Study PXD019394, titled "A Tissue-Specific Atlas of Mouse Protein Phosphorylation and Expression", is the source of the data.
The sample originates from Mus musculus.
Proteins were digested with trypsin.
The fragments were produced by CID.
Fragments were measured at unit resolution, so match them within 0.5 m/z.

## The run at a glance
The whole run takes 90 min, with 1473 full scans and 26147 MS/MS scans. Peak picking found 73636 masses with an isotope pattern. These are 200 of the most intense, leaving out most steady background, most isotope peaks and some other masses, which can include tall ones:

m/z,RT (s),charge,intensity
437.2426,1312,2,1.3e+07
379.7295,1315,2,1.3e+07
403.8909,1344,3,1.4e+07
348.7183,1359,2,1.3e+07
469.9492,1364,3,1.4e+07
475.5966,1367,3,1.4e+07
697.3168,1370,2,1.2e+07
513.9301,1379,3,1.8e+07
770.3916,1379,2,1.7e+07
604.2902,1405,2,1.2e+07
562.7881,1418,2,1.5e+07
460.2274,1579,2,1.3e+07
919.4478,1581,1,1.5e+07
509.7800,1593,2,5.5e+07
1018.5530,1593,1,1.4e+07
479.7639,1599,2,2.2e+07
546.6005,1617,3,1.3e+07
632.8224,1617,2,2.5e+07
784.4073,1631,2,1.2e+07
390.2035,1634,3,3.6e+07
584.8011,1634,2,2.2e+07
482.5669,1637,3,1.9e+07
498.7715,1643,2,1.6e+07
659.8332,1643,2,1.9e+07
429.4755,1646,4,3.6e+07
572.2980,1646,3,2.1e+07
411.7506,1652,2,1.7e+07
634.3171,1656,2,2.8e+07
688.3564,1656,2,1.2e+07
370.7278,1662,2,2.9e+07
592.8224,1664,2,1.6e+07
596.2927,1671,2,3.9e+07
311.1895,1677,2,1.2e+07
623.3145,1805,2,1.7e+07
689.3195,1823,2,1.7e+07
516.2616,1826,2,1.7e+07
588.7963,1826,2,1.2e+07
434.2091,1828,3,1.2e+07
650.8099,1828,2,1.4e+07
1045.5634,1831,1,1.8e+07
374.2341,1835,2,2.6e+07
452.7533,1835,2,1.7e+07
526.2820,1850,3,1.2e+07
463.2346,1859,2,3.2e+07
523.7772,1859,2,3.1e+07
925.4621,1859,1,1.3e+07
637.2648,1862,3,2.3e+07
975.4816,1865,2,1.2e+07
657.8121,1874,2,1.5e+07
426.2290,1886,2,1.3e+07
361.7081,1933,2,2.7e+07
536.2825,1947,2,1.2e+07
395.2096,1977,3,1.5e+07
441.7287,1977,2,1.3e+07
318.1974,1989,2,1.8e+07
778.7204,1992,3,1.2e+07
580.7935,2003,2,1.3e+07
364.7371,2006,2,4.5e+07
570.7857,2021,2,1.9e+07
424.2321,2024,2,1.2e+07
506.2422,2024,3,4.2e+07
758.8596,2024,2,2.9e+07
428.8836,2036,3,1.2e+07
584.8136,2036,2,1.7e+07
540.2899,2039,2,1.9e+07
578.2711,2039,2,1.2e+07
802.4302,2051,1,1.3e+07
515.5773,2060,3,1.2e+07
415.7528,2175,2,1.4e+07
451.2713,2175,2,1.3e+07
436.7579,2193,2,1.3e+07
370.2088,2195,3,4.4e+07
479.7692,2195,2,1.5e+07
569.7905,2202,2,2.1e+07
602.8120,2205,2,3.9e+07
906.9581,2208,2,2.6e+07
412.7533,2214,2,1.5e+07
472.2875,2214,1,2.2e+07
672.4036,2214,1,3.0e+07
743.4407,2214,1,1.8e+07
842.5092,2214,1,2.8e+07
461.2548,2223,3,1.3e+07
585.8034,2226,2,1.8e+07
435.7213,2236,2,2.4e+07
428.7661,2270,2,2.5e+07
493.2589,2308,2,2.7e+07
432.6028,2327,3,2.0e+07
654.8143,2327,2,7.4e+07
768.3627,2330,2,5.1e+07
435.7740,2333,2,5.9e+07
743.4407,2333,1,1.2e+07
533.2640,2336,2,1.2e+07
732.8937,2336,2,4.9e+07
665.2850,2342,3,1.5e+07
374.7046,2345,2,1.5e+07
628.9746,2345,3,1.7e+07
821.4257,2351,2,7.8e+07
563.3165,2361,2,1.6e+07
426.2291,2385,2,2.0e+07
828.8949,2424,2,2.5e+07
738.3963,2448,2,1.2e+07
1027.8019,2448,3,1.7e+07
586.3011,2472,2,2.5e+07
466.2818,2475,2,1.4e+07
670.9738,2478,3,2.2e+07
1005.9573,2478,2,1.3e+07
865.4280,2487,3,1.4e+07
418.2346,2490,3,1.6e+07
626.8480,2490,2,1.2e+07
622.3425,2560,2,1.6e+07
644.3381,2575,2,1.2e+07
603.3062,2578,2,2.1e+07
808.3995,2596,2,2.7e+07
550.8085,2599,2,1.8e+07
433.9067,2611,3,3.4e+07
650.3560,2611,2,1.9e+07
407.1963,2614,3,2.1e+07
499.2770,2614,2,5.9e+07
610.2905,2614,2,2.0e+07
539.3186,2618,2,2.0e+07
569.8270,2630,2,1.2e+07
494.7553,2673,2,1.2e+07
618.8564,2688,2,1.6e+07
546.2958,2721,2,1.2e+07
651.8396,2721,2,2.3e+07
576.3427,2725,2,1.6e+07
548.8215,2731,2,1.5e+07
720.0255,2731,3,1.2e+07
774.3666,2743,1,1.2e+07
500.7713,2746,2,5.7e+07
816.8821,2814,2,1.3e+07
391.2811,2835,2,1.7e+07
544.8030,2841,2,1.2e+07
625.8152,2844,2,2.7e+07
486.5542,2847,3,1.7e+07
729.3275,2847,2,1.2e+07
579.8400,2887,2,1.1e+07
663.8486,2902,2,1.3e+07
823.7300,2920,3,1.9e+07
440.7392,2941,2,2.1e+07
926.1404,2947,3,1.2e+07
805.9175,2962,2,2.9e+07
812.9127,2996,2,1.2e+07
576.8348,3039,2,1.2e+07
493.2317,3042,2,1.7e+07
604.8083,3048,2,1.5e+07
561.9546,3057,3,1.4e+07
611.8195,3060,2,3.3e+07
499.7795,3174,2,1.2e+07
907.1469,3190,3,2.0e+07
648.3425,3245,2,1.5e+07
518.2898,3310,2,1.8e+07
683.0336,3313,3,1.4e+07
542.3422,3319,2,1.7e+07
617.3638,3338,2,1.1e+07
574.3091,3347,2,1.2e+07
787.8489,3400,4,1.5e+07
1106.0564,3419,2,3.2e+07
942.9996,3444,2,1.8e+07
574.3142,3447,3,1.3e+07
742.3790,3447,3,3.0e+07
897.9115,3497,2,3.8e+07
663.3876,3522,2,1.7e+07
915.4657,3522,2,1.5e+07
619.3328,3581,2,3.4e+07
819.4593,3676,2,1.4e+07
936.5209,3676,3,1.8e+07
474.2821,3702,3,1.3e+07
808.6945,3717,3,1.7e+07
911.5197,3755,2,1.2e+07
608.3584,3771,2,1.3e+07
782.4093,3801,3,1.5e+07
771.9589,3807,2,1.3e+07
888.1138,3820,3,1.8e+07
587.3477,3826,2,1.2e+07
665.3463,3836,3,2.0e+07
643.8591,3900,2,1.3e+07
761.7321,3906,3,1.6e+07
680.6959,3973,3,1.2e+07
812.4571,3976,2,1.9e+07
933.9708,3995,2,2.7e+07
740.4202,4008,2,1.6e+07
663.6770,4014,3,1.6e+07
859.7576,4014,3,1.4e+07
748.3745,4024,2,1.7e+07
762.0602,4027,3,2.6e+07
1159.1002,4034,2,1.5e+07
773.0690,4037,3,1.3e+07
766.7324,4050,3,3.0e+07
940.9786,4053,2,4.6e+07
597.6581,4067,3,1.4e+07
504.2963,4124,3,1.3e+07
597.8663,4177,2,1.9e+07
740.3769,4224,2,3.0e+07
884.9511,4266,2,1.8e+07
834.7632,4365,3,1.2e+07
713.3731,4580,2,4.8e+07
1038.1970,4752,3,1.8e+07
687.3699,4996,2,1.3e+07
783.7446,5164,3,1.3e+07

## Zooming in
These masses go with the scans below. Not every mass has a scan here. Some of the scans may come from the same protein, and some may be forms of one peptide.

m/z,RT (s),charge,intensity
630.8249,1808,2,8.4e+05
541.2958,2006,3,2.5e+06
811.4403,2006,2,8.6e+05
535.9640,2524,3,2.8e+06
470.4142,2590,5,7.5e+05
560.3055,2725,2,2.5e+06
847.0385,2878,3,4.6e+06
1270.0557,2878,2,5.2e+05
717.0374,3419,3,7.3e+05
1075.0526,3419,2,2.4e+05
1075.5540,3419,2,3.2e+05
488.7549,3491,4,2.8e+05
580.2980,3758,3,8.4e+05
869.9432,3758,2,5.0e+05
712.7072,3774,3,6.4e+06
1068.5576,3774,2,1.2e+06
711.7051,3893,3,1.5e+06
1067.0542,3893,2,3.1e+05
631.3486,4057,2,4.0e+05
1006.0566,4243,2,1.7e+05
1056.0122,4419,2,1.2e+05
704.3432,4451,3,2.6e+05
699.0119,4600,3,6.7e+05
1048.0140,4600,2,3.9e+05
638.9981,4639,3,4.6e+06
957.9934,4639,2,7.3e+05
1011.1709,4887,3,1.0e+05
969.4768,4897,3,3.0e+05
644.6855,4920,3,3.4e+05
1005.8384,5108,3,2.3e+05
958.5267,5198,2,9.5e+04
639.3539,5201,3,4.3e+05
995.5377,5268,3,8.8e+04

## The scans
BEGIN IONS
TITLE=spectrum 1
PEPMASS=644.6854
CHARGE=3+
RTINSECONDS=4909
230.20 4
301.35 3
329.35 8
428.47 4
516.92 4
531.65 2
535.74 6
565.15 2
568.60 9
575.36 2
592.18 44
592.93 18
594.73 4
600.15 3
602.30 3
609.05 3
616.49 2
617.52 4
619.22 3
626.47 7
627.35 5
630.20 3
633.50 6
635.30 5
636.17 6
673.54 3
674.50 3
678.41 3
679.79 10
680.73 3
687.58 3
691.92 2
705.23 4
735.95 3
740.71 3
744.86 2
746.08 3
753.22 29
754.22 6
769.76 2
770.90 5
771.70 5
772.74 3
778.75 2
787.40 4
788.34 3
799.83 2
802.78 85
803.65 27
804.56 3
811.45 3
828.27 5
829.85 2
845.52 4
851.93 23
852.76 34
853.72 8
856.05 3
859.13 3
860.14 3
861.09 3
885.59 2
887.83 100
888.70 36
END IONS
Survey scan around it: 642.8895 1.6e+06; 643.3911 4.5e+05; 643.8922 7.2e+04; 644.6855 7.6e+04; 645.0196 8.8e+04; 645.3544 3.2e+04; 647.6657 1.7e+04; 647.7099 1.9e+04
Peak identities: 679.79 -> y12²⁺, 802.78 -> y14²⁺, 851.93 -> y15²⁺, 568.60 -> y15³⁺, 887.83 -> y16²⁺, 592.18 -> y16³⁺, 230.20 -> b3, 575.36 -> b6, 753.22 -> y13²⁺ or b14²⁺
Rank 1: SAAVVM(+15.99)AVAQLYFHLAPK (prob. 0.90)

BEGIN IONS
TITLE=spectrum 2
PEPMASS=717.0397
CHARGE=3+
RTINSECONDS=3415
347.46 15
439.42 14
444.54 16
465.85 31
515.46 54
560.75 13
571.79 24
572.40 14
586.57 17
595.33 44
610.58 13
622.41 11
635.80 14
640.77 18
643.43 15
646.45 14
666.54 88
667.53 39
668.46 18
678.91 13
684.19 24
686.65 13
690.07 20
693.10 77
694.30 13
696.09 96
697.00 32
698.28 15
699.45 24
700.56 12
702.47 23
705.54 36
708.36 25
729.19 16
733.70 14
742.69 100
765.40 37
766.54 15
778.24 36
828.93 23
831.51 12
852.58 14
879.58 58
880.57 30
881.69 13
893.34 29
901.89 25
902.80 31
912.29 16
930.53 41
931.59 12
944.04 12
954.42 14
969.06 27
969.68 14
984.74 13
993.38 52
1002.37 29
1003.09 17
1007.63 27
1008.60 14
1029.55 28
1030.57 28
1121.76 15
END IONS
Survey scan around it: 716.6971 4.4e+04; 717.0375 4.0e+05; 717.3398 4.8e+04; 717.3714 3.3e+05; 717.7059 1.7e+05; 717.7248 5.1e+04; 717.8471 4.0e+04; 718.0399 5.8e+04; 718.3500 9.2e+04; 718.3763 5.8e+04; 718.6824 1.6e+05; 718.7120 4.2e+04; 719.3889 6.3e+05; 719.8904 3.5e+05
Peak identities: 347.46 -> y3, 595.33 -> y5, 666.54 -> y6, 765.40 -> y7, 879.58 -> y8, 1007.63 -> y9, 610.58 -> y11²⁺, 831.51 -> b7, 930.53 -> b8, 465.85 -> b8²⁺, 1029.55 -> b9, 515.46 -> b9²⁺, 571.79 -> b10²⁺, 693.10 -> b12²⁺, 742.69 -> b13²⁺, 778.24 -> b14²⁺, 1002.37 -> b18²⁺, 667.53 -> y6 iso1, 766.54 -> y7 iso1, 880.57 -> y8 iso1, 931.59 -> b8 iso1, 1008.60 -> y9 iso1
Rank 1: SHSEVQYVVLQNVATM(+15.99)SIK (prob. 0.99)

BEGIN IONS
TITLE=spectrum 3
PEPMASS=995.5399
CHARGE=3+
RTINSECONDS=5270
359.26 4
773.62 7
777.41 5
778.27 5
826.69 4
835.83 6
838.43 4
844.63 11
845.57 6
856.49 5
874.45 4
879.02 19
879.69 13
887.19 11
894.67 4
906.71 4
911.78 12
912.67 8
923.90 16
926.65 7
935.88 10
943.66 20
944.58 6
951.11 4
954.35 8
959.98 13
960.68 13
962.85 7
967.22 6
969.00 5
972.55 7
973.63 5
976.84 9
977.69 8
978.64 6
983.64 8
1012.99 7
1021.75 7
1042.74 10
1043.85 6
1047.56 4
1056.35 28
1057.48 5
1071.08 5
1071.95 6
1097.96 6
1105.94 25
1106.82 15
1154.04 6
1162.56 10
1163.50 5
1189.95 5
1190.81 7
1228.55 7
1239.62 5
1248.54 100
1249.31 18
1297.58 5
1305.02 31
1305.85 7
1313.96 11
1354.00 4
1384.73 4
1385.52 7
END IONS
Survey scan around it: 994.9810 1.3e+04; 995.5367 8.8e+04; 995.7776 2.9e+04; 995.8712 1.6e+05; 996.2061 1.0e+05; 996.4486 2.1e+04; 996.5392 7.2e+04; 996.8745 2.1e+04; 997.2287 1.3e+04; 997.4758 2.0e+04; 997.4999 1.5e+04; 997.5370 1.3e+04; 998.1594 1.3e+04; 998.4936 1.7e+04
Peak identities: 773.62 -> y7, 844.63 -> y8, 943.66 -> y9, 1042.74 -> y10, 835.83 -> y15²⁺, 879.02 -> y16²⁺, 935.88 -> y17²⁺, 1056.35 -> y19²⁺, 1105.94 -> y20²⁺, 1190.81 -> y22²⁺, 1248.54 -> y23²⁺, 1305.02 -> y24²⁺, 923.90 -> y25³⁺, 874.45 -> b8, 1228.55 -> b11, 1021.75 -> b18²⁺, 1071.08 -> b19²⁺, 1313.96 -> b24²⁺, 856.49 -> b8-H2O, 845.57 -> y8 iso1, 944.58 -> y9 iso1, 1043.85 -> y10 iso1
Rank 1: DTC(+57.02)LN(+0.98)GLVQLLSNRDELVVAESVVVIK (prob. 0.85); DTC(+57.02)LNGLVQLLSN(+0.98)RDELVVAESVVVIK (prob. 0.05)
Too few site-determining ions to place the modification firmly.

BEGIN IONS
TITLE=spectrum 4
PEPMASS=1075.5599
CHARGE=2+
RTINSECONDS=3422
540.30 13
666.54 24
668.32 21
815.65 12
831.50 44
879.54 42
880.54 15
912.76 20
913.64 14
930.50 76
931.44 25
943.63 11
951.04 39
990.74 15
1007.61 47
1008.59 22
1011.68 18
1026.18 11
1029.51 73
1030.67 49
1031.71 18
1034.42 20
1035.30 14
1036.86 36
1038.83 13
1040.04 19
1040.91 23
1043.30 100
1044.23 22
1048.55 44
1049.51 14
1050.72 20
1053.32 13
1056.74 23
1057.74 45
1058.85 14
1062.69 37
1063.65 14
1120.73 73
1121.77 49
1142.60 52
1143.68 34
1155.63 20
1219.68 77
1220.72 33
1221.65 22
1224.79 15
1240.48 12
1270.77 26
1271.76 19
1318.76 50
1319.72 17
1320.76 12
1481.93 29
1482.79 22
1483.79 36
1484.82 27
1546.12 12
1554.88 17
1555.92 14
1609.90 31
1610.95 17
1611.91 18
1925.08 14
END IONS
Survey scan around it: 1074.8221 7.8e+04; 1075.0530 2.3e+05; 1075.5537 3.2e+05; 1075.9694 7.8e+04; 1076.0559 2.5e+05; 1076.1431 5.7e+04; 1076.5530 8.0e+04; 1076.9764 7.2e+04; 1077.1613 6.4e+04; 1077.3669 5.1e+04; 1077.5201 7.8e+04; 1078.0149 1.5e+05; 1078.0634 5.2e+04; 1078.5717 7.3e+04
Peak identities: 666.54 -> y6, 879.54 -> y8, 1007.61 -> y9, 1120.73 -> y10, 1219.68 -> y11, 1318.76 -> y12, 1481.93 -> y13, 1609.90 -> y14, 1925.08 -> y17, 540.30 -> b5, 668.32 -> b6, 831.50 -> b7, 930.50 -> b8, 1029.51 -> b9, 1142.60 -> b10, 1270.77 -> b11, 1483.79 -> b13, 1554.88 -> b14, 1011.68 -> b9-H2O, 880.54 -> y8 iso1, 931.44 -> b8 iso1, 1008.59 -> y9 iso1, 1030.67 -> b9 iso1, 1121.77 -> y10 iso1, 1143.68 -> b10 iso1, 1220.72 -> y11 iso1, 1271.76 -> b11 iso1, 1319.72 -> y12 iso1, 1482.79 -> y13 iso1, 1484.82 -> b13 iso1, 1555.92 -> b14 iso1, 1610.95 -> y14 iso1
Rank 1: SHSEVQYVVLQNVATM(+15.99)SIK isolated at M+1 (prob. 0.99)

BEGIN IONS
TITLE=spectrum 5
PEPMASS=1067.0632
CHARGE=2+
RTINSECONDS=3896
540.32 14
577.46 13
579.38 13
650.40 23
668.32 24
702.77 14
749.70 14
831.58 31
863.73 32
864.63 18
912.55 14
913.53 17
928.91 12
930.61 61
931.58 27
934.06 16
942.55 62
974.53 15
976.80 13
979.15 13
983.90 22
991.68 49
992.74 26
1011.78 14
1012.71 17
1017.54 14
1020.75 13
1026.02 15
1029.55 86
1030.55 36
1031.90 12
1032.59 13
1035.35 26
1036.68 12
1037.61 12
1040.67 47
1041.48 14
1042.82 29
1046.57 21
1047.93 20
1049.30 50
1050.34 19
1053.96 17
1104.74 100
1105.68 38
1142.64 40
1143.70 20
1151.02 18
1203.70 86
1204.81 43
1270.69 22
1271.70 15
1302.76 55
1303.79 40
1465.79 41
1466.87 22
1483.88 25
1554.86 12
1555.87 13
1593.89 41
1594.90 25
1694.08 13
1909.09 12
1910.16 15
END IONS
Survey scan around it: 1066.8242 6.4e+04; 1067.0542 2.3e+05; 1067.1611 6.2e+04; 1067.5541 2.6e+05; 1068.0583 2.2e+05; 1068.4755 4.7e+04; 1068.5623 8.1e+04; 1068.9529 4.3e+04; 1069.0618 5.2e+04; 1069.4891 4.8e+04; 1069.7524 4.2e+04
Compared with scan 2, this peptide measures about 15.99 Da lighter. Recurring here: that scan's b7, b8 and b9. Moved by the same mass: that scan's y5 to 579.38, y7 to 749.70, y8 to 863.73, y9 to 991.68.
Peak identities: 579.38 -> y5, 749.70 -> y7, 863.73 -> y8, 991.68 -> y9, 1104.74 -> y10, 1203.70 -> y11, 1302.76 -> y12, 1465.79 -> y13, 1593.89 -> y14, 1909.09 -> y17, 540.32 -> b5, 668.32 -> b6, 831.58 -> b7, 930.61 -> b8, 1029.55 -> b9, 1142.64 -> b10, 1270.69 -> b11, 1483.88 -> b13, 1554.86 -> b14, 974.53 -> y9-NH3, 912.55 -> b8-H2O, 913.53 -> b8-NH3, 650.40 -> y6 or b6-H2O, 864.63 -> y8 iso1, 931.58 -> b8 iso1, 992.74 -> y9 iso1, 1030.55 -> b9 iso1, 1105.68 -> y10 iso1, 1143.70 -> b10 iso1, 1204.81 -> y11 iso1, 1271.70 -> b11 iso1, 1303.79 -> y12 iso1, 1466.87 -> y13 iso1, 1555.87 -> b14 iso1, 1594.90 -> y14 iso1, 1910.16 -> y17 iso1
Rank 1: SHSEVQYVVLQNVATMSIK (prob. 0.90)

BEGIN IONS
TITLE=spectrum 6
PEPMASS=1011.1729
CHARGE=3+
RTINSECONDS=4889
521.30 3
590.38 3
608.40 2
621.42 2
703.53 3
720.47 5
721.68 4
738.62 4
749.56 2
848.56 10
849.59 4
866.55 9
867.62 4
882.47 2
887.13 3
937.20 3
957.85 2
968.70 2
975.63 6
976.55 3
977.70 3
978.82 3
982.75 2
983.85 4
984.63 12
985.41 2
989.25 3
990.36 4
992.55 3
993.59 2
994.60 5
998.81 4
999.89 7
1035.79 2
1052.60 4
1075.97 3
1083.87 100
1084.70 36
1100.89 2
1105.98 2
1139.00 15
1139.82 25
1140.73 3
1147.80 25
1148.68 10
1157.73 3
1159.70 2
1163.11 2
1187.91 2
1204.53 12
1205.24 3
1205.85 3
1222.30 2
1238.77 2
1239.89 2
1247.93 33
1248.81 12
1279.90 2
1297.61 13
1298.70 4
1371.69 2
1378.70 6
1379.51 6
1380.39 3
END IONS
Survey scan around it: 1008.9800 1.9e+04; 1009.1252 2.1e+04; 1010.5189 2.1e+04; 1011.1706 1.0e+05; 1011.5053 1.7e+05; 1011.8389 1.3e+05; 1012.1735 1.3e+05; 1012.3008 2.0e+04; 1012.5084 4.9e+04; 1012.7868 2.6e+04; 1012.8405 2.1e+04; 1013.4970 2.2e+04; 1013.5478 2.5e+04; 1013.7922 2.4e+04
Peak identities: 1371.69 -> y11, 1083.87 -> y19²⁺, 1147.80 -> y20²⁺, 1204.53 -> y21²⁺, 1247.93 -> y22²⁺, 1297.61 -> y23²⁺, 1378.70 -> y24²⁺, 866.55 -> b7, 1159.70 -> b10, 848.56 -> b7-H2O, 1139.00 -> y20-H2O²⁺ or y20-NH3²⁺, 849.59 -> b7-H2O iso1, 867.62 -> b7 iso1
Rank 1: QFYVSIQPPVGELMAPVFM(+15.99)SENEFKK (prob. 0.55); QFYVSIQPPVGELM(+15.99)APVFMSENEFKK (prob. 0.35)
Too few site-determining ions to place the modification firmly.

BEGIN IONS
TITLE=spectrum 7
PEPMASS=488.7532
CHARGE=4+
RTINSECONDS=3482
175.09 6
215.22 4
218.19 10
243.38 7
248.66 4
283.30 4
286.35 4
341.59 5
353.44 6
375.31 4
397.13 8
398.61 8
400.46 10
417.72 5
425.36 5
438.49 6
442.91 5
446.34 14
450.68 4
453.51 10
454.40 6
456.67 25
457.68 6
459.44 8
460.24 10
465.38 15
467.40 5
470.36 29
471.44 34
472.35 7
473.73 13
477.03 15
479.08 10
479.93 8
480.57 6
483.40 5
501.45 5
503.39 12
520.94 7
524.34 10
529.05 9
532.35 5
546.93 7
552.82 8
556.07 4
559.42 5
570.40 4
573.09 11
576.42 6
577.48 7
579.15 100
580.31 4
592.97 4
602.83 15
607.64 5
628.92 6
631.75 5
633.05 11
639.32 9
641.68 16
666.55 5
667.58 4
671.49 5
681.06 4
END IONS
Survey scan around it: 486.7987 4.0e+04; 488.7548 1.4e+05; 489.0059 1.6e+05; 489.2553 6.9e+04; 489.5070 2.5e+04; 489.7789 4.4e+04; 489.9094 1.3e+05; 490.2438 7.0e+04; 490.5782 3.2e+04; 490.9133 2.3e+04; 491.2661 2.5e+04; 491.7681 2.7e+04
Peak identities: 218.19 -> y2, 446.34 -> y4, 559.42 -> y5, 641.68 -> y12²⁺, 524.34 -> b4, 671.49 -> b5, 400.46 -> b6²⁺, 529.05 -> b9²⁺, 579.15 -> b15³⁺, 602.83 -> b16³⁺
Rank 1: DRDHFQLGSLSHLLN(+0.98)AK (prob. 0.95)

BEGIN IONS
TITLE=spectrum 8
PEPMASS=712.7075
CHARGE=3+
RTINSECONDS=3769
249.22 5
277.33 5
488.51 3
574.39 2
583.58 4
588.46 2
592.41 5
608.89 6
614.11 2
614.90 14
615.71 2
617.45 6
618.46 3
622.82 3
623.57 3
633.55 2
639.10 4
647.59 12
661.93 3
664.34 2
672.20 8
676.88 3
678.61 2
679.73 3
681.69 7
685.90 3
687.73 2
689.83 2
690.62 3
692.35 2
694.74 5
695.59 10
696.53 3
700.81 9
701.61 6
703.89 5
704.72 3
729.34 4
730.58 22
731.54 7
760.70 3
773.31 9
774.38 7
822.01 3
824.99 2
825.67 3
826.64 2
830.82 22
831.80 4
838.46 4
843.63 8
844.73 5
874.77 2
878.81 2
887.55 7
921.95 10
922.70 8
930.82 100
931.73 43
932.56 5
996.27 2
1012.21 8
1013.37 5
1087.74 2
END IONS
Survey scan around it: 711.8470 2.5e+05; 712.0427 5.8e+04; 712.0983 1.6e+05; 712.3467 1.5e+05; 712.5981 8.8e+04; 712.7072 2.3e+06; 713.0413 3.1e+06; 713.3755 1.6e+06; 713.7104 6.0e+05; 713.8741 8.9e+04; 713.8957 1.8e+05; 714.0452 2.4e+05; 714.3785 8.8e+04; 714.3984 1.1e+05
Peak identities: 488.51 -> y4, 617.45 -> y5, 730.58 -> y6, 843.63 -> y7, 672.20 -> y11²⁺, 773.31 -> y13²⁺, 830.82 -> y14²⁺, 930.82 -> y16²⁺, 1012.21 -> y17²⁺, 277.33 -> b2, 592.41 -> b5, 647.59 -> b11²⁺, 824.99 -> b14²⁺, 614.90 -> y16-H2O³⁺, 249.22 -> a2, 618.46 -> y5 iso1, 731.54 -> y6 iso1, 844.73 -> y7 iso1
Rank 1: LYSLDSDQKDQLIEVIEK (prob. 0.99)

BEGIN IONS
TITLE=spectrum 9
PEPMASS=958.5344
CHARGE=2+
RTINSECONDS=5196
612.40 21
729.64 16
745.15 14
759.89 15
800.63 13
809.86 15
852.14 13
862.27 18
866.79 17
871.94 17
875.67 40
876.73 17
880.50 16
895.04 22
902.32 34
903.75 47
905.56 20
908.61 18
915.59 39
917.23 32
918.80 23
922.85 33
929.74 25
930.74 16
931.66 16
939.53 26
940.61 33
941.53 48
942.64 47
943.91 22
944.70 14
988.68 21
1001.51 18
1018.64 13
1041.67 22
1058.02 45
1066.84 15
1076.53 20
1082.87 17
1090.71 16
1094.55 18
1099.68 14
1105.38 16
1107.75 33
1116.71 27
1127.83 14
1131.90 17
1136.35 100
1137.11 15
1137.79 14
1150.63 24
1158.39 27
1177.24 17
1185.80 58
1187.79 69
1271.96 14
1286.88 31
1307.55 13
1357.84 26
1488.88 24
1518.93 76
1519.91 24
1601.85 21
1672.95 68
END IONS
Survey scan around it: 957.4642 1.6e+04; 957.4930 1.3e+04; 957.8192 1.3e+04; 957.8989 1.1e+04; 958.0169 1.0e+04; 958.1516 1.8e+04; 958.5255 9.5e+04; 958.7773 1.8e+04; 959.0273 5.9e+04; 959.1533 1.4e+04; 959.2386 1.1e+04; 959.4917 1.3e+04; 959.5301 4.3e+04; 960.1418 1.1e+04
Peak identities: 875.67 -> y7, 988.68 -> y8, 1116.71 -> y9, 1187.79 -> y10, 1286.88 -> y11, 1357.84 -> y12, 800.63 -> b9, 1041.67 -> b11, 1601.85 -> b15, 1672.95 -> b16, 1099.68 -> y9-NH3, 612.40 -> b7-H2O, 745.15 -> y13²⁺ or b14²⁺, 1488.88 -> y13 or b14, 876.73 -> y7 iso1
Rank 1: SAAVVMAVAQLYFHLAPK (prob. 0.90)

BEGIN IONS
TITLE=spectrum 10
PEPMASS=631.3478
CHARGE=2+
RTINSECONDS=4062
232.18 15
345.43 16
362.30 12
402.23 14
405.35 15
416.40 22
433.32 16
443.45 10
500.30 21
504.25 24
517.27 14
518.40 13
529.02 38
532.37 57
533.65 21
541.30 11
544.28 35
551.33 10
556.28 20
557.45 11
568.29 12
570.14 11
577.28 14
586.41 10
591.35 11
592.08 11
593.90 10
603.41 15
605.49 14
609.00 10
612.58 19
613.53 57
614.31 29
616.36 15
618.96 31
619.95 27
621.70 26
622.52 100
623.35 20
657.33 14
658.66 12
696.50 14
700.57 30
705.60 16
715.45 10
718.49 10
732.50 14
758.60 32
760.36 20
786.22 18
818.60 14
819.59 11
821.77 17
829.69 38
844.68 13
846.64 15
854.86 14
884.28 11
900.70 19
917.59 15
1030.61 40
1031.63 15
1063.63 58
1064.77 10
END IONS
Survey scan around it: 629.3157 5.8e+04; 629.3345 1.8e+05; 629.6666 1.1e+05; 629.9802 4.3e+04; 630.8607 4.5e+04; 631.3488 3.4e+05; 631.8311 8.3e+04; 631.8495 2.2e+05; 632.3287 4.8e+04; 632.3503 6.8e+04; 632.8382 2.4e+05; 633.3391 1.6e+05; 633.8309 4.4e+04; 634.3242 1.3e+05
Peak identities: 232.18 -> y2, 345.43 -> y3, 416.40 -> y4, 544.28 -> y5, 758.60 -> y7, 829.69 -> y8, 900.70 -> y9, 362.30 -> b3, 433.32 -> b4, 504.25 -> b5, 605.49 -> b6, 718.49 -> b7, 846.64 -> b8, 917.59 -> b9, 1030.61 -> b10, 700.57 -> b7-H2O, 405.35 -> a4, 622.52 -> precursor-H2O²⁺, 1031.63 -> b10 iso1
Rank 1: DFVAATIQAIGR (prob. 0.99)

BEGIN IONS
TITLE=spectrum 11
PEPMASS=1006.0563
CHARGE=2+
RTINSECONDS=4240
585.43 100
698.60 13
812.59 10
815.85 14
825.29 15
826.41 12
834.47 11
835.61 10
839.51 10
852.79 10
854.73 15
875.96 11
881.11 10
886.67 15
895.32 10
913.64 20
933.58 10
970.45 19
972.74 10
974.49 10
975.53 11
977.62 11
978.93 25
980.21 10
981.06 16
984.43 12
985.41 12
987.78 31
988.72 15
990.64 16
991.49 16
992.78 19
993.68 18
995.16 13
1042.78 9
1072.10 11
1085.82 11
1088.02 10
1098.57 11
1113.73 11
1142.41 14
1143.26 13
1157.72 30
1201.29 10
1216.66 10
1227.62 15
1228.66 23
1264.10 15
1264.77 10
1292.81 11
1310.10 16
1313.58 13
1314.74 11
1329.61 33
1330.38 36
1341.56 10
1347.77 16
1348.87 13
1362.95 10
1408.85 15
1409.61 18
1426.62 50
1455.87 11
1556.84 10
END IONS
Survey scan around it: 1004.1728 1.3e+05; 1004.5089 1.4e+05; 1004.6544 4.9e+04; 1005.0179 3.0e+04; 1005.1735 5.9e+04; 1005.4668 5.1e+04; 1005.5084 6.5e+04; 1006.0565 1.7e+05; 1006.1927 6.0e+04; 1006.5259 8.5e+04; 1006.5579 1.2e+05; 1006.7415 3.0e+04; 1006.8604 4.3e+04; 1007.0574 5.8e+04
Peak identities: 585.43 -> y5, 698.60 -> y6, 812.59 -> y7, 913.64 -> y8, 1042.78 -> y9, 1157.72 -> y10, 1228.66 -> y11, 1455.87 -> y13, 1556.84 -> y14, 1098.57 -> b10, 1426.62 -> b13, 1408.85 -> b13-H2O
Rank 1: LEVLTNLAN(+0.98)ETNIPTVLR (prob. 0.98)

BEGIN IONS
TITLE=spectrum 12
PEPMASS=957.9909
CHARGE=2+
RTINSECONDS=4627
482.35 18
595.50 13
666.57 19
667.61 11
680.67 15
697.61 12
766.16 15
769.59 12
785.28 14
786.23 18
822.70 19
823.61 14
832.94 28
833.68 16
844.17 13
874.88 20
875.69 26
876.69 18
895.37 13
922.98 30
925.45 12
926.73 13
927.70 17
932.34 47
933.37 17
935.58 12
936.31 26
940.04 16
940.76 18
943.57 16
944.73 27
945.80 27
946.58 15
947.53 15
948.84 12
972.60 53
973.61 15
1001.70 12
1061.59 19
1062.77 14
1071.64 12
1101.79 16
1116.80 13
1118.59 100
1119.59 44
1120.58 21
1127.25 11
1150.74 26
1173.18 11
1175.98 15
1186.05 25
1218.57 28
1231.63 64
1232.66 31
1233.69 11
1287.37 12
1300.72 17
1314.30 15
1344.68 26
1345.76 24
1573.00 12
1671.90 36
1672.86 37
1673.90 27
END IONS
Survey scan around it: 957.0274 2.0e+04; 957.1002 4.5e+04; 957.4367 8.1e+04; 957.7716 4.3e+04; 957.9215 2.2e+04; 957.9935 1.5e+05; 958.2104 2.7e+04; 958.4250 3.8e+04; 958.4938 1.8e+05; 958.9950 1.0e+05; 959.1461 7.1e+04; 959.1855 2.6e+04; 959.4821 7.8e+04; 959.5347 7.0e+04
Peak identities: 932.34 -> y7, 1061.59 -> y8, 1118.59 -> y9, 1231.63 -> y10, 1344.68 -> y11, 766.16 -> y12²⁺, 822.70 -> y13²⁺, 1671.90 -> b14, 769.59 -> a7, 933.37 -> y7 iso1, 1062.77 -> y8 iso1, 1119.59 -> y9 iso1, 1232.66 -> y10 iso1, 1345.76 -> y11 iso1, 1672.86 -> b14 iso1
Rank 1: ASILWLIGEYC(+57.02)EHVPK (prob. 0.99)

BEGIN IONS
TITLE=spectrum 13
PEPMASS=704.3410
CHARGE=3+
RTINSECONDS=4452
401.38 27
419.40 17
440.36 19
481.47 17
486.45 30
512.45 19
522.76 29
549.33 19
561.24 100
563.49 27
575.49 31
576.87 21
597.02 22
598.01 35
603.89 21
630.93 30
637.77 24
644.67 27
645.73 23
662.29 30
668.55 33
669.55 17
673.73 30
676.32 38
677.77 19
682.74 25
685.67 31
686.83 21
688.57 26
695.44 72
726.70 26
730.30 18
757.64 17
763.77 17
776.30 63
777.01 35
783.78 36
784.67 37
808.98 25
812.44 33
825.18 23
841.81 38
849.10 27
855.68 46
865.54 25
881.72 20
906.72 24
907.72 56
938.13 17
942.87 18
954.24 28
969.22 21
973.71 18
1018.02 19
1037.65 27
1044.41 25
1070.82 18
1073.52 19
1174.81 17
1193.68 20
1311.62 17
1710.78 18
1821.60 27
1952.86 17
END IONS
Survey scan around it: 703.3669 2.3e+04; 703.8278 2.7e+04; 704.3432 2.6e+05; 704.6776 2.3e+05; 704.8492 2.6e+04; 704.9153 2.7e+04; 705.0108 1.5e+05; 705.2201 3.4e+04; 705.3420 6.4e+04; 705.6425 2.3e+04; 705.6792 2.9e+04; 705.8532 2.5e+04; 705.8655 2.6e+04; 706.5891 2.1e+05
Peak identities: 401.38 -> y3, 561.24 -> y4, 784.67 -> y13²⁺, 849.10 -> y15²⁺, 486.45 -> b5, 1193.68 -> b12, 662.29 -> b13²⁺, 726.70 -> b14²⁺, 776.30 -> b15²⁺, 1710.78 -> b16, 855.68 -> b16²⁺, 969.22 -> b18²⁺
Rank 1: TTLVAGSVVM(+15.99)AFEEVC(+57.02)PER (prob. 0.90)

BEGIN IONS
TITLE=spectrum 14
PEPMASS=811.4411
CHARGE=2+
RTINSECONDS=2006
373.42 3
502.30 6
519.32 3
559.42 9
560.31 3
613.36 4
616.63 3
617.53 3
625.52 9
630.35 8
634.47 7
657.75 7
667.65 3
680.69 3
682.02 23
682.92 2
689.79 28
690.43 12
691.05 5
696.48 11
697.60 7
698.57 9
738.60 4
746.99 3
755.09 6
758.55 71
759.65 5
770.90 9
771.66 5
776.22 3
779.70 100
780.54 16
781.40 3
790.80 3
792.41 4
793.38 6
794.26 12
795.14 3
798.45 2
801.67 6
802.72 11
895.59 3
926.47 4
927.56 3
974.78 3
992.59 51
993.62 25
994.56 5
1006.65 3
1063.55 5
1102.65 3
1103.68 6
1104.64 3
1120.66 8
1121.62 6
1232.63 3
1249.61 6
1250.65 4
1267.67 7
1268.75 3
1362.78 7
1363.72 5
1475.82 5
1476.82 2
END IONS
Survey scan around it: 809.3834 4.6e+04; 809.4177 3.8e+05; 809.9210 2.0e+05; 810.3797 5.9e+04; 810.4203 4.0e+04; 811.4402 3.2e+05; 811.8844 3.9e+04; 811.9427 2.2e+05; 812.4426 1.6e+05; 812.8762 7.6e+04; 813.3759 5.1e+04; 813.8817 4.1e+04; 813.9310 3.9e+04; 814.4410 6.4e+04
Peak identities: 373.42 -> y3, 559.42 -> y5, 696.48 -> y6, 895.59 -> y8, 992.59 -> y9, 1267.67 -> y11, 634.47 -> y11²⁺, 698.57 -> y12²⁺, 755.09 -> y13²⁺, 630.35 -> b5, 798.45 -> b7, 926.47 -> b8, 1063.55 -> b9, 1249.61 -> b11, 1362.78 -> b12, 682.02 -> b12²⁺, 1475.82 -> b13, 613.36 -> b5-NH3, 1232.63 -> b11-NH3, 625.52 -> b11²⁺ or y11-H2O²⁺, 802.72 -> precursor-H2O²⁺, 560.31 -> y5 iso1, 927.56 -> b8 iso1, 993.62 -> y9 iso1, 1268.75 -> y11 iso1, 1363.72 -> b12 iso1, 1476.82 -> b13 iso1
Rank 1: LLQM(+15.99)QPAQHGEIIK (prob. 0.99)

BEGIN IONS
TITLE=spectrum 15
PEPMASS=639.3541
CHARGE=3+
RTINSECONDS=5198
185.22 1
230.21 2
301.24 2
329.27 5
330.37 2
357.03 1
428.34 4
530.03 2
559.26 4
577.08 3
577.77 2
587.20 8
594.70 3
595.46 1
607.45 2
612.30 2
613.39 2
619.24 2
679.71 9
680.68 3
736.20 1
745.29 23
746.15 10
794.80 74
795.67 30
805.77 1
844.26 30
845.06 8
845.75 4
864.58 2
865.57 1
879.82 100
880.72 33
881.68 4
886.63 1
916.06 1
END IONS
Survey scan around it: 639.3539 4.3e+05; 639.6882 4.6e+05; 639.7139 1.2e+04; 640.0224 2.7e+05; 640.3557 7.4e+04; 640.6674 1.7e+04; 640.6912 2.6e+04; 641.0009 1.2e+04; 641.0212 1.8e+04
Relative to scan 1, this peptide measures about 15.99 Da lighter. Shared peaks include scan 1's b3 and y12²⁺. Shifted by that mass, divided by the ion's charge: scan 1's y14²⁺ to 794.80, y15²⁺ to 844.26, y16²⁺ to 879.82.
Peak identities: 594.70 -> y10²⁺, 679.71 -> y12²⁺, 794.80 -> y14²⁺, 530.03 -> y14³⁺, 844.26 -> y15²⁺, 879.82 -> y16²⁺, 230.21 -> b3, 329.27 -> b4, 301.24 -> a4, 745.29 -> y13²⁺ or b14²⁺
Rank 1: SAAVVMAVAQLYFHLAPK (prob. 0.90)

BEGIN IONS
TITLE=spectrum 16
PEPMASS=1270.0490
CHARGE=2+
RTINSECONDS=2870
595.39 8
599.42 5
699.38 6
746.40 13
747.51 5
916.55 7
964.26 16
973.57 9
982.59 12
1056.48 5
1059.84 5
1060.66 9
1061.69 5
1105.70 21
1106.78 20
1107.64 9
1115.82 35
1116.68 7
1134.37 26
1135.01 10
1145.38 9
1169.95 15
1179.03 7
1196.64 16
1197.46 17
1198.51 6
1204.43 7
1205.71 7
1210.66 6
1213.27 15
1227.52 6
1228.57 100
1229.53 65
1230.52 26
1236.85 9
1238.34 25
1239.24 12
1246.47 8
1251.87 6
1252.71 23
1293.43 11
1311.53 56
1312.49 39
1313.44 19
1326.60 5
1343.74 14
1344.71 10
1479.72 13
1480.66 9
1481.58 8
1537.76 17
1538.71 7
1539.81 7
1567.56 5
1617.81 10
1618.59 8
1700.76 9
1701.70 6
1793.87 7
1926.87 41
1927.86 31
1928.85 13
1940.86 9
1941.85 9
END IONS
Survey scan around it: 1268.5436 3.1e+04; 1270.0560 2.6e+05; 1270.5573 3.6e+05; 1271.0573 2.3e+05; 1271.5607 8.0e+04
Peak identities: 599.42 -> y5, 746.40 -> y6, 916.55 -> y8, 973.57 -> y9, 1060.66 -> y10, 1228.57 -> y12, 1343.74 -> y13, 1537.76 -> y15, 1700.76 -> y16, 1926.87 -> y18, 964.26 -> y18²⁺, 1105.70 -> y21²⁺, 1134.37 -> y22²⁺, 1169.95 -> y23²⁺, 1213.27 -> y24²⁺, 1196.64 -> b13, 1311.53 -> b14, 1479.72 -> b16, 1793.87 -> b20, 1940.86 -> b21, 1115.82 -> b24²⁺, 1210.66 -> y12-H2O, 1326.60 -> y13-NH3, 595.39 -> b8-H2O, 1293.43 -> b14-H2O, 747.51 -> y6 iso1, 1061.69 -> y10 iso1, 1229.53 -> y12 iso1, 1312.49 -> b14 iso1, 1344.71 -> y13 iso1, 1701.70 -> y16 iso1, 1927.86 -> y18 iso1, 1941.85 -> b21 iso1
Rank 1: GGSAGPGEPEYGHDPASGGIFSSDYK (prob. 0.99)

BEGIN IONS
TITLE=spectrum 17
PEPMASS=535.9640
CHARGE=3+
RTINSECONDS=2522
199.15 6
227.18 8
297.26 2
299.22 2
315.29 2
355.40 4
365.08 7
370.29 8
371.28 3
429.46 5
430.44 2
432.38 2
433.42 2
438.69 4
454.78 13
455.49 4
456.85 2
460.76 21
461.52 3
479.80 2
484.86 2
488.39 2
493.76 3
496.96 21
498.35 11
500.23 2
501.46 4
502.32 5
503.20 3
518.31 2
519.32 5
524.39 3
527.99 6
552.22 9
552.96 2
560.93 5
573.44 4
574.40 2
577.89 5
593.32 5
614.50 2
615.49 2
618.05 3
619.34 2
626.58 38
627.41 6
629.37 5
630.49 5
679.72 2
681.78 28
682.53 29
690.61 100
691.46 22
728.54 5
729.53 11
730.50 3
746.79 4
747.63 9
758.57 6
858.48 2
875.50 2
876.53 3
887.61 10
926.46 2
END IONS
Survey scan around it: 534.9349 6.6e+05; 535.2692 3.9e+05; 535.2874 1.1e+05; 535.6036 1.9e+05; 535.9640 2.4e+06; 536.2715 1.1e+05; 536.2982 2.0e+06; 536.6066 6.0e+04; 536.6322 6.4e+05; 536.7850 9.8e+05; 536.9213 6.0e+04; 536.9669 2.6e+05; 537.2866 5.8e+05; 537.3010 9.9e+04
Peak identities: 502.32 -> y4, 496.96 -> y9²⁺, 560.93 -> y10²⁺, 626.58 -> y11²⁺, 690.61 -> y12²⁺, 460.76 -> y12³⁺, 498.35 -> y13³⁺, 227.18 -> b2, 524.39 -> b9²⁺, 454.78 -> y12-H2O³⁺, 199.15 -> a2, 681.78 -> y12-H2O²⁺ or y12-NH3²⁺
Rank 1: LLQMQPAQHGEIIK (prob. 0.99)

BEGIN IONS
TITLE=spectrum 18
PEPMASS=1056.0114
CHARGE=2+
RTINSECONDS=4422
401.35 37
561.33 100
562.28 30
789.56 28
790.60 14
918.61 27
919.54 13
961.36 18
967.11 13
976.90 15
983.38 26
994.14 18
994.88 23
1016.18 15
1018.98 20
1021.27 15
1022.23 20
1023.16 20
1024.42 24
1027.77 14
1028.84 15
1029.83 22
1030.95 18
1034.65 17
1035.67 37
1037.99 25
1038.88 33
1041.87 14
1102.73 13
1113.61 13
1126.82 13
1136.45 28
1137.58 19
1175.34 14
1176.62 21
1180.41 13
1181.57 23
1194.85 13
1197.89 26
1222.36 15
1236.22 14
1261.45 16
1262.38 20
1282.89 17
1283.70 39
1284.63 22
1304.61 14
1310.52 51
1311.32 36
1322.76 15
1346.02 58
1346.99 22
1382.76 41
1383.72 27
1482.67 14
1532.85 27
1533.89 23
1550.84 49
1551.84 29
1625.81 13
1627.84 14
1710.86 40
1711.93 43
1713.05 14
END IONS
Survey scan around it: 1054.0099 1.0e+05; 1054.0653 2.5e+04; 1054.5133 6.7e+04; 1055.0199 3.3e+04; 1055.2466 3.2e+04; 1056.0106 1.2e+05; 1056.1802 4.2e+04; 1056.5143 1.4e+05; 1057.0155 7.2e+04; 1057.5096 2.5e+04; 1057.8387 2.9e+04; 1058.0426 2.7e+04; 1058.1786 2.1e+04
The same neutral mass as scan 13, at another charge. Recurring here: scan 13's b16, y3 and y4.
Peak identities: 401.35 -> y3, 561.33 -> y4, 789.56 -> y6, 918.61 -> y7, 1136.45 -> y9, 1283.70 -> y10, 1382.76 -> y11, 1625.81 -> y14, 1322.76 -> b13, 1550.84 -> b15, 1710.86 -> b16, 1532.85 -> b15-H2O, 562.28 -> y4 iso1, 790.60 -> y6 iso1, 919.54 -> y7 iso1, 1137.58 -> y9 iso1, 1284.63 -> y10 iso1, 1383.72 -> y11 iso1, 1533.89 -> b15-H2O iso1, 1551.84 -> b15 iso1, 1711.93 -> b16 iso1
Rank 1: TTLVAGSVVM(+15.99)AFEEVC(+57.02)PER (prob. 0.90)

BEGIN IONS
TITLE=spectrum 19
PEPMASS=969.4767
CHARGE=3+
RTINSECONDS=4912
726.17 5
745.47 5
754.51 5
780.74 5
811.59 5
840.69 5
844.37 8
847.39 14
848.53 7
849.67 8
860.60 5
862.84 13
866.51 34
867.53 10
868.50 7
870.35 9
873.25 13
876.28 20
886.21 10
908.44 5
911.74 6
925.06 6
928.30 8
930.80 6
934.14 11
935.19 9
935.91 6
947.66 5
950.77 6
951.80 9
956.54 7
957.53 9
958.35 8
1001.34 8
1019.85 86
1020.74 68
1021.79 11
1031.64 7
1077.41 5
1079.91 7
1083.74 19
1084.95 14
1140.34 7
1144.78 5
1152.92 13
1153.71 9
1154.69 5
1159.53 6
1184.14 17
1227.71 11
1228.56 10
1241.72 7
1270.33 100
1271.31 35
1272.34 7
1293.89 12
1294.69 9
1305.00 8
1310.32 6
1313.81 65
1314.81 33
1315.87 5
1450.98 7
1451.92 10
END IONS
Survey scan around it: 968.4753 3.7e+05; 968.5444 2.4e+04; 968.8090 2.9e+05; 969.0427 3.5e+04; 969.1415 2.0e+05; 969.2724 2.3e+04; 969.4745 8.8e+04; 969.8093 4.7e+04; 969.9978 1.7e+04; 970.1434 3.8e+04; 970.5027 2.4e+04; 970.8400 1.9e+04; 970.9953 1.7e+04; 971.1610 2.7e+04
Peak identities: 1031.64 -> y8, 1227.71 -> y10, 844.37 -> y14²⁺, 873.25 -> y15²⁺, 1019.85 -> y18²⁺, 1083.74 -> y19²⁺, 1140.34 -> y20²⁺, 866.51 -> b7, 1159.53 -> b10, 867.53 -> b7 iso1, 1228.56 -> y10 iso1
Rank 1: QFYVSIQPPVGELM(+15.99)APVFMSENEFK isolated at M+3 (prob. 0.30); QFYVSIQPPVGELM(+15.99)APVFMSEN(+0.98)EFK isolated at M+2 (prob. 0.15)
The 1 Da shift has two readings: isotope or deamidation.

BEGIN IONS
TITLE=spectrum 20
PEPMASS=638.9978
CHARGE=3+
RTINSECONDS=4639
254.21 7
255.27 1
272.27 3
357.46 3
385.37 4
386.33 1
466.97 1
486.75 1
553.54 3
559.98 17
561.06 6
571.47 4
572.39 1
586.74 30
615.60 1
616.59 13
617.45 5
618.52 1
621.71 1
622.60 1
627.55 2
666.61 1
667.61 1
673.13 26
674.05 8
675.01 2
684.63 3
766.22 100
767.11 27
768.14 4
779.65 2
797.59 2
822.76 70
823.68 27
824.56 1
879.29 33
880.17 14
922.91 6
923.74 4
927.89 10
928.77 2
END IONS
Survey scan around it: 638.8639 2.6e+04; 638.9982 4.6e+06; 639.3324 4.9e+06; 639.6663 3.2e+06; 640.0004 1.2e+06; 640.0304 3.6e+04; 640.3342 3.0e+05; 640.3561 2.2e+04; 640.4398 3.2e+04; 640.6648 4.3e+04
Peak identities: 559.98 -> y9²⁺, 616.59 -> y10²⁺, 673.13 -> y11²⁺, 766.22 -> y12²⁺, 822.76 -> y13²⁺, 879.29 -> y14²⁺, 586.74 -> y14³⁺, 922.91 -> y15²⁺, 272.27 -> b3, 385.37 -> b4, 571.47 -> b5, 684.63 -> b6, 254.21 -> b3-H2O, 553.54 -> b5-H2O, 779.65 -> b7-H2O, 386.33 -> b4 iso1, 572.39 -> b5 iso1
Rank 1: ASILWLIGEYC(+57.02)EHVPK (prob. 0.99)

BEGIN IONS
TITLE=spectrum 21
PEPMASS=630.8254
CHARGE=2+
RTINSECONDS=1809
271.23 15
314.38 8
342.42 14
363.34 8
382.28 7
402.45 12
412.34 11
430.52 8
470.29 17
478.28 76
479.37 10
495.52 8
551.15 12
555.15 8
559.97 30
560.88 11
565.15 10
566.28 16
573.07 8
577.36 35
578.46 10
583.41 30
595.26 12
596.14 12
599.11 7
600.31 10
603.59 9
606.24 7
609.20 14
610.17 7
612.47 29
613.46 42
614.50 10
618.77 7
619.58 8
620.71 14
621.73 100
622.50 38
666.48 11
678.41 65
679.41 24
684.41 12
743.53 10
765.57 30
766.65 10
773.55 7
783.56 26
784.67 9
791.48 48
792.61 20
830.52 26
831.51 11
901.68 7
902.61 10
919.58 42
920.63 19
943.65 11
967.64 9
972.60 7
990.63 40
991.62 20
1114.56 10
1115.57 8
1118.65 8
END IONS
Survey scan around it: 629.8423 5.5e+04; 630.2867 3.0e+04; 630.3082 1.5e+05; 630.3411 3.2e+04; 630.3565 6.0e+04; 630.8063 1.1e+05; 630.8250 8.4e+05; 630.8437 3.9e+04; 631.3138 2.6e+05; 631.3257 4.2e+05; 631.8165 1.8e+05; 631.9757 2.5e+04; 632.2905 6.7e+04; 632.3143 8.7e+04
Peak identities: 363.34 -> y3, 478.28 -> y4, 577.36 -> y5, 678.41 -> y6, 791.48 -> y7, 919.58 -> y8, 990.63 -> y9, 1118.65 -> y11, 559.97 -> y11²⁺, 271.23 -> b4, 470.29 -> b6, 583.41 -> b7, 684.41 -> b8, 783.56 -> b9, 1114.56 -> b12, 773.55 -> y7-H2O, 901.68 -> y8-H2O, 972.60 -> y9-H2O, 566.28 -> b7-NH3, 666.48 -> b8-H2O, 765.57 -> b9-H2O, 967.64 -> b11-H2O, 314.38 -> a5, 621.73 -> precursor-H2O²⁺, 479.37 -> y4 iso1, 578.46 -> y5 iso1, 679.41 -> y6 iso1, 766.65 -> b9-H2O iso1, 784.67 -> b9 iso1, 792.61 -> y7 iso1, 920.63 -> y8 iso1, 991.62 -> y9 iso1, 1115.57 -> b12 iso1
Rank 1: AAGAAQLTVN(+0.98)SEK (prob. 0.95)

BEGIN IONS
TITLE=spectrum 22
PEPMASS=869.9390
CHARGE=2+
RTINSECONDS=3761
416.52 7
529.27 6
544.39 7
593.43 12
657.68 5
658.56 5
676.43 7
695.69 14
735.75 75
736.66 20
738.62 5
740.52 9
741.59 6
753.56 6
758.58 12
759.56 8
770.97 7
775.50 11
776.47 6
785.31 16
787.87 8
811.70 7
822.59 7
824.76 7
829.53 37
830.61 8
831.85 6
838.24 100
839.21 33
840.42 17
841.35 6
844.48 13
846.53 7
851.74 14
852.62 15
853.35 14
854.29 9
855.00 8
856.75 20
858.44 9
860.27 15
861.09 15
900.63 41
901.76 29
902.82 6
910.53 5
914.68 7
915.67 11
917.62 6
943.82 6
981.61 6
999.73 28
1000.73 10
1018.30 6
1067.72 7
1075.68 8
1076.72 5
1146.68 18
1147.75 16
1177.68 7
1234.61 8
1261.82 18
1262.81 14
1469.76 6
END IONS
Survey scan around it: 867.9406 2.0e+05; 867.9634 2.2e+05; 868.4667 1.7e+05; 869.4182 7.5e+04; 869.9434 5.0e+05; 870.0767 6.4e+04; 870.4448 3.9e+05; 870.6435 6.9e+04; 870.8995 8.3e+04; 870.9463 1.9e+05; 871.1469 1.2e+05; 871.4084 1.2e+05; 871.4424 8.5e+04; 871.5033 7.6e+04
Relative to scan 10, the neutral mass is about 477.18 Da heavier. The peaks in common include that scan's y4, y5, y7, y8 and y9. Shifted by that mass: scan 10's b4 to 910.53 (b8 here).
Peak identities: 416.52 -> y4, 544.39 -> y5, 657.68 -> y6, 758.58 -> y7, 829.53 -> y8, 900.63 -> y9, 999.73 -> y10, 1146.68 -> y11, 1261.82 -> y12, 695.69 -> y13²⁺, 593.43 -> b5, 910.53 -> b8, 822.59 -> b7-NH3, 1177.68 -> b11-H2O, 740.52 -> y7-H2O or b6, 830.61 -> y8 iso1, 901.76 -> y9 iso1, 1000.73 -> y10 iso1, 1147.75 -> y11 iso1, 1262.81 -> y12 iso1
Rank 1: SM(+15.99)DKDFVAATIQAIGR (prob. 0.99)

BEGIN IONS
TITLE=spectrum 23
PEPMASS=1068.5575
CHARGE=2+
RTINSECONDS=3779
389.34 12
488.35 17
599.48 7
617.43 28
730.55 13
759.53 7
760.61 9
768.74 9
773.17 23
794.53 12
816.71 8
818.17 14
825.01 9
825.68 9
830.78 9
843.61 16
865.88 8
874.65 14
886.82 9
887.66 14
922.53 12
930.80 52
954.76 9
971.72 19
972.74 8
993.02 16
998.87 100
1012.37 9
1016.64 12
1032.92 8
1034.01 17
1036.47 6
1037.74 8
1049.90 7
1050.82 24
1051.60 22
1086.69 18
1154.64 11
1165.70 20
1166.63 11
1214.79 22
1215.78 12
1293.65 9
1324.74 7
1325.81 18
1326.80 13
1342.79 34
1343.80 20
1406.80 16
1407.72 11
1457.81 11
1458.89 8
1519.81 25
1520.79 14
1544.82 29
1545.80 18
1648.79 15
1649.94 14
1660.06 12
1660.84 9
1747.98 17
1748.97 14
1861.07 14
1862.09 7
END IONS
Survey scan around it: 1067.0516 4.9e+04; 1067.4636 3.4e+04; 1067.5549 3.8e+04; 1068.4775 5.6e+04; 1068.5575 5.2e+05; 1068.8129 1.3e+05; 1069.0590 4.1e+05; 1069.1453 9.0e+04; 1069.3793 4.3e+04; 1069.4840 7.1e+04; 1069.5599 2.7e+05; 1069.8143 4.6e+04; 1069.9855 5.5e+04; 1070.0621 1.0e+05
Same neutral mass as scan 8, at another charge and at about the same time. Shared peaks include that scan's y4, y5, y6, y7, y13²⁺, y14²⁺, y16²⁺ and y17²⁺.
Peak identities: 389.34 -> y3, 488.35 -> y4, 617.43 -> y5, 730.55 -> y6, 843.61 -> y7, 971.72 -> y8, 1086.69 -> y9, 1214.79 -> y10, 1342.79 -> y11, 1457.81 -> y12, 1544.82 -> y13, 773.17 -> y13²⁺, 1660.06 -> y14, 830.78 -> y14²⁺, 930.80 -> y16²⁺, 1012.37 -> y17²⁺, 794.53 -> b7, 922.53 -> b8, 1165.70 -> b10, 1293.65 -> b11, 1406.80 -> b12, 1519.81 -> b13, 760.61 -> b13²⁺, 1648.79 -> b14, 825.01 -> b14²⁺, 1747.98 -> b15, 874.65 -> b15²⁺, 1861.07 -> b16, 1324.74 -> y11-H2O, 1325.81 -> y11-NH3, 972.74 -> y8 iso1, 1166.63 -> b10 iso1, 1215.78 -> y10 iso1, 1326.80 -> y11-NH3 iso1, 1343.80 -> y11 iso1, 1407.72 -> b12 iso1, 1458.89 -> y12 iso1, 1520.79 -> b13 iso1, 1545.80 -> y13 iso1, 1649.94 -> b14 iso1, 1748.97 -> b15 iso1, 1862.09 -> b16 iso1
Rank 1: LYSLDSDQKDQLIEVIEK (prob. 0.99)

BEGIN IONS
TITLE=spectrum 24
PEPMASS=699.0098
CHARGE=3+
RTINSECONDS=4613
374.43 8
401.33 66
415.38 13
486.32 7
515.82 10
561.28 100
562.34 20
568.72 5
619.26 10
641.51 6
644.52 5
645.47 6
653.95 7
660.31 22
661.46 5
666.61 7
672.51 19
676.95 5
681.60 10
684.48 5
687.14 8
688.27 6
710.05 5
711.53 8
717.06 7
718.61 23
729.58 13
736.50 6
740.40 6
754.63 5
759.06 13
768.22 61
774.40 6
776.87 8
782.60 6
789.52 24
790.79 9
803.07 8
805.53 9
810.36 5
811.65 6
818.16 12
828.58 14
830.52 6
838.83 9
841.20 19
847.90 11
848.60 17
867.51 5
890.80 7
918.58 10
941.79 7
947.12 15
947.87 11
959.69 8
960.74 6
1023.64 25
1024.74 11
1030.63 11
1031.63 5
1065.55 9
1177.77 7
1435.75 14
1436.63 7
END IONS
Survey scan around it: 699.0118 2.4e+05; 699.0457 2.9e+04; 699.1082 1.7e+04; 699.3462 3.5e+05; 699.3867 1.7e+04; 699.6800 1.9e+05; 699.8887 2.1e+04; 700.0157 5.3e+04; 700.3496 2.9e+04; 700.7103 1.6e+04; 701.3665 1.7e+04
Relative to scan 13, this peptide measures about 15.99 Da lighter. Shared peaks include that scan's b5, y3 and y4. Shifted by that mass, divided by the ion's charge: that scan's b12 to 1177.77, b13²⁺ to 653.95, b14²⁺ to 718.61, b15²⁺ to 768.22, b16²⁺ to 847.90.
Peak identities: 401.33 -> y3, 561.28 -> y4, 660.31 -> y5, 789.52 -> y6, 918.58 -> y7, 1065.55 -> y8, 568.72 -> y9²⁺, 776.87 -> y13²⁺, 805.53 -> y14²⁺, 841.20 -> y15²⁺, 890.80 -> y16²⁺, 947.12 -> y17²⁺, 415.38 -> b4, 486.32 -> b5, 729.58 -> b8, 828.58 -> b9, 959.69 -> b10, 1030.63 -> b11, 515.82 -> b11²⁺, 1177.77 -> b12, 653.95 -> b13²⁺, 1435.75 -> b14, 718.61 -> b14²⁺, 768.22 -> b15²⁺, 847.90 -> b16²⁺, 711.53 -> b8-H2O, 759.06 -> b15-H2O²⁺, 562.34 -> y4 iso1, 661.46 -> y5 iso1, 1031.63 -> b11 iso1, 1436.63 -> b14 iso1
Rank 1: TTLVAGSVVMAFEEVC(+57.02)PER (prob. 0.99)

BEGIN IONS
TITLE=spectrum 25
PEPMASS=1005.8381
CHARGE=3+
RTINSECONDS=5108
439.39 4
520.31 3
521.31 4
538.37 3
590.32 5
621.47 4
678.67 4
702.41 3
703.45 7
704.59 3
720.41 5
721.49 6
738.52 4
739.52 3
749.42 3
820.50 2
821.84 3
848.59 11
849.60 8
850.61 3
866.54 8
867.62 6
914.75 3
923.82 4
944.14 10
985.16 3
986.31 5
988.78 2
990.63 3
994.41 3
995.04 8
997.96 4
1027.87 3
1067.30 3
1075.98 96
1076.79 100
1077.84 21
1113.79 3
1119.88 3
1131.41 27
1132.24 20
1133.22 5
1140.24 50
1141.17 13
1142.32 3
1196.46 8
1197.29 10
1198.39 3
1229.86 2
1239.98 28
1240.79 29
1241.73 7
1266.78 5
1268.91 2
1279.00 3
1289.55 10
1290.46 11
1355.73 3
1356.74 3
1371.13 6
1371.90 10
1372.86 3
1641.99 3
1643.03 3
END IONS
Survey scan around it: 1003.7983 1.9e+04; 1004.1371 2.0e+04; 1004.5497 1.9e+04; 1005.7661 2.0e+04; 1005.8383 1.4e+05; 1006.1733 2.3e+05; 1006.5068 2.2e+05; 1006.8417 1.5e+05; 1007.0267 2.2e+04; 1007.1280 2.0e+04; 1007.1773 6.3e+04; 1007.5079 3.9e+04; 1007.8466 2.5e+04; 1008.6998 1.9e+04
Peak identities: 1355.73 -> y11, 1075.98 -> y19²⁺, 1196.46 -> y21²⁺, 1239.98 -> y22²⁺, 1289.55 -> y23²⁺, 439.39 -> b3, 538.37 -> b4, 738.52 -> b6, 866.54 -> b7, 1240.79 -> y10-H2O, 521.31 -> b4-NH3, 720.41 -> b6-H2O, 848.59 -> b7-H2O, 849.60 -> b7-H2O iso1, 1241.73 -> y10-H2O iso1, 1356.74 -> y11 iso1
Rank 1: QFYVSIQPPVGELMAPVFMSENEFKK (prob. 0.90)

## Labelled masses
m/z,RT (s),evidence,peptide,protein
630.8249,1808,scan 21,AAGAAQLTVN(+0.98)SEK,Ap3b2
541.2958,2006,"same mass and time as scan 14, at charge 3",LLQM(+15.99)QPAQHGEIIK,Ap3b2
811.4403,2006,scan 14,LLQM(+15.99)QPAQHGEIIK,Ap3b2
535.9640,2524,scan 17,LLQMQPAQHGEIIK,Ap3b2
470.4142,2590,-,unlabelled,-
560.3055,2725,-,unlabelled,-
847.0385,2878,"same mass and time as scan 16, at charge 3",GGSAGPGEPEYGHDPASGGIFSSDYK,Ap3b2
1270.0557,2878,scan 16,GGSAGPGEPEYGHDPASGGIFSSDYK,Ap3b2
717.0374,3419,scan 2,SHSEVQYVVLQNVATM(+15.99)SIK,Ap3b2
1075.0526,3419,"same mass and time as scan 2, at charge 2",SHSEVQYVVLQNVATM(+15.99)SIK,Ap3b2
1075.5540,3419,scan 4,SHSEVQYVVLQNVATM(+15.99)SIK isolated at M+1,Ap3b2
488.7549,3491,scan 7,DRDHFQLGSLSHLLN(+0.98)AK,Ap3b2
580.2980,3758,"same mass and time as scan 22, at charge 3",SM(+15.99)DKDFVAATIQAIGR,Ap3b2
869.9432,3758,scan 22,SM(+15.99)DKDFVAATIQAIGR,Ap3b2
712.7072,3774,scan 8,LYSLDSDQKDQLIEVIEK,Ap3b2
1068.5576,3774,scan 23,LYSLDSDQKDQLIEVIEK,Ap3b2
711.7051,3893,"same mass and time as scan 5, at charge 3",SHSEVQYVVLQNVATMSIK,Ap3b2
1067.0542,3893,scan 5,SHSEVQYVVLQNVATMSIK,Ap3b2
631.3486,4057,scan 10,DFVAATIQAIGR,Ap3b2
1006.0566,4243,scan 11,LEVLTNLAN(+0.98)ETNIPTVLR,Ap3b2
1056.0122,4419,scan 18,TTLVAGSVVM(+15.99)AFEEVC(+57.02)PER,Ap3b2
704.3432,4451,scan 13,TTLVAGSVVM(+15.99)AFEEVC(+57.02)PER,Ap3b2
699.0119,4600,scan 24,TTLVAGSVVMAFEEVC(+57.02)PER,Ap3b2
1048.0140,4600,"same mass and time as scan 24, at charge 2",TTLVAGSVVMAFEEVC(+57.02)PER,Ap3b2
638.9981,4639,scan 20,ASILWLIGEYC(+57.02)EHVPK,Ap3b2
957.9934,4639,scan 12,ASILWLIGEYC(+57.02)EHVPK,Ap3b2
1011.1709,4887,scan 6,QFYVSIQPPVGELMAPVFM(+15.99)SENEFKK (site uncertain),Ap3b2
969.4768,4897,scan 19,QFYVSIQPPVGELM(+15.99)APVFMSENEFK isolated at M+3 (only a guess),"Ap3b2, if the peptide is right"
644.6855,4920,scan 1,SAAVVM(+15.99)AVAQLYFHLAPK,Ap3b2
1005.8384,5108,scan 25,QFYVSIQPPVGELMAPVFMSENEFKK,Ap3b2
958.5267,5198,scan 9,SAAVVMAVAQLYFHLAPK,Ap3b2
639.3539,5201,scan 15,SAAVVMAVAQLYFHLAPK,Ap3b2
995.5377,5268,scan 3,DTC(+57.02)LN(+0.98)GLVQLLSNRDELVVAESVVVIK (site uncertain),Ap3b2

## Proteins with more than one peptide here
- Scans 1, 2, 3, 4, 5, 6, 7, 8, 9, 10, 11, 12, 13, 14, 15, 16, 17, 18, 20, 21, 22, 23, 24 and 25: 14 peptides of AP-3 complex subunit beta-2 (Ap3b2, Q9JME5). These scans cover residues 12-37, 172-189, 195-213, 317-334, 350-368, 395-412, 420-435, 445-471, 473-486, 502-517, 618-634, 959-984 and 1053-1065 of its 1082 residues. Scan 19 may belong here too.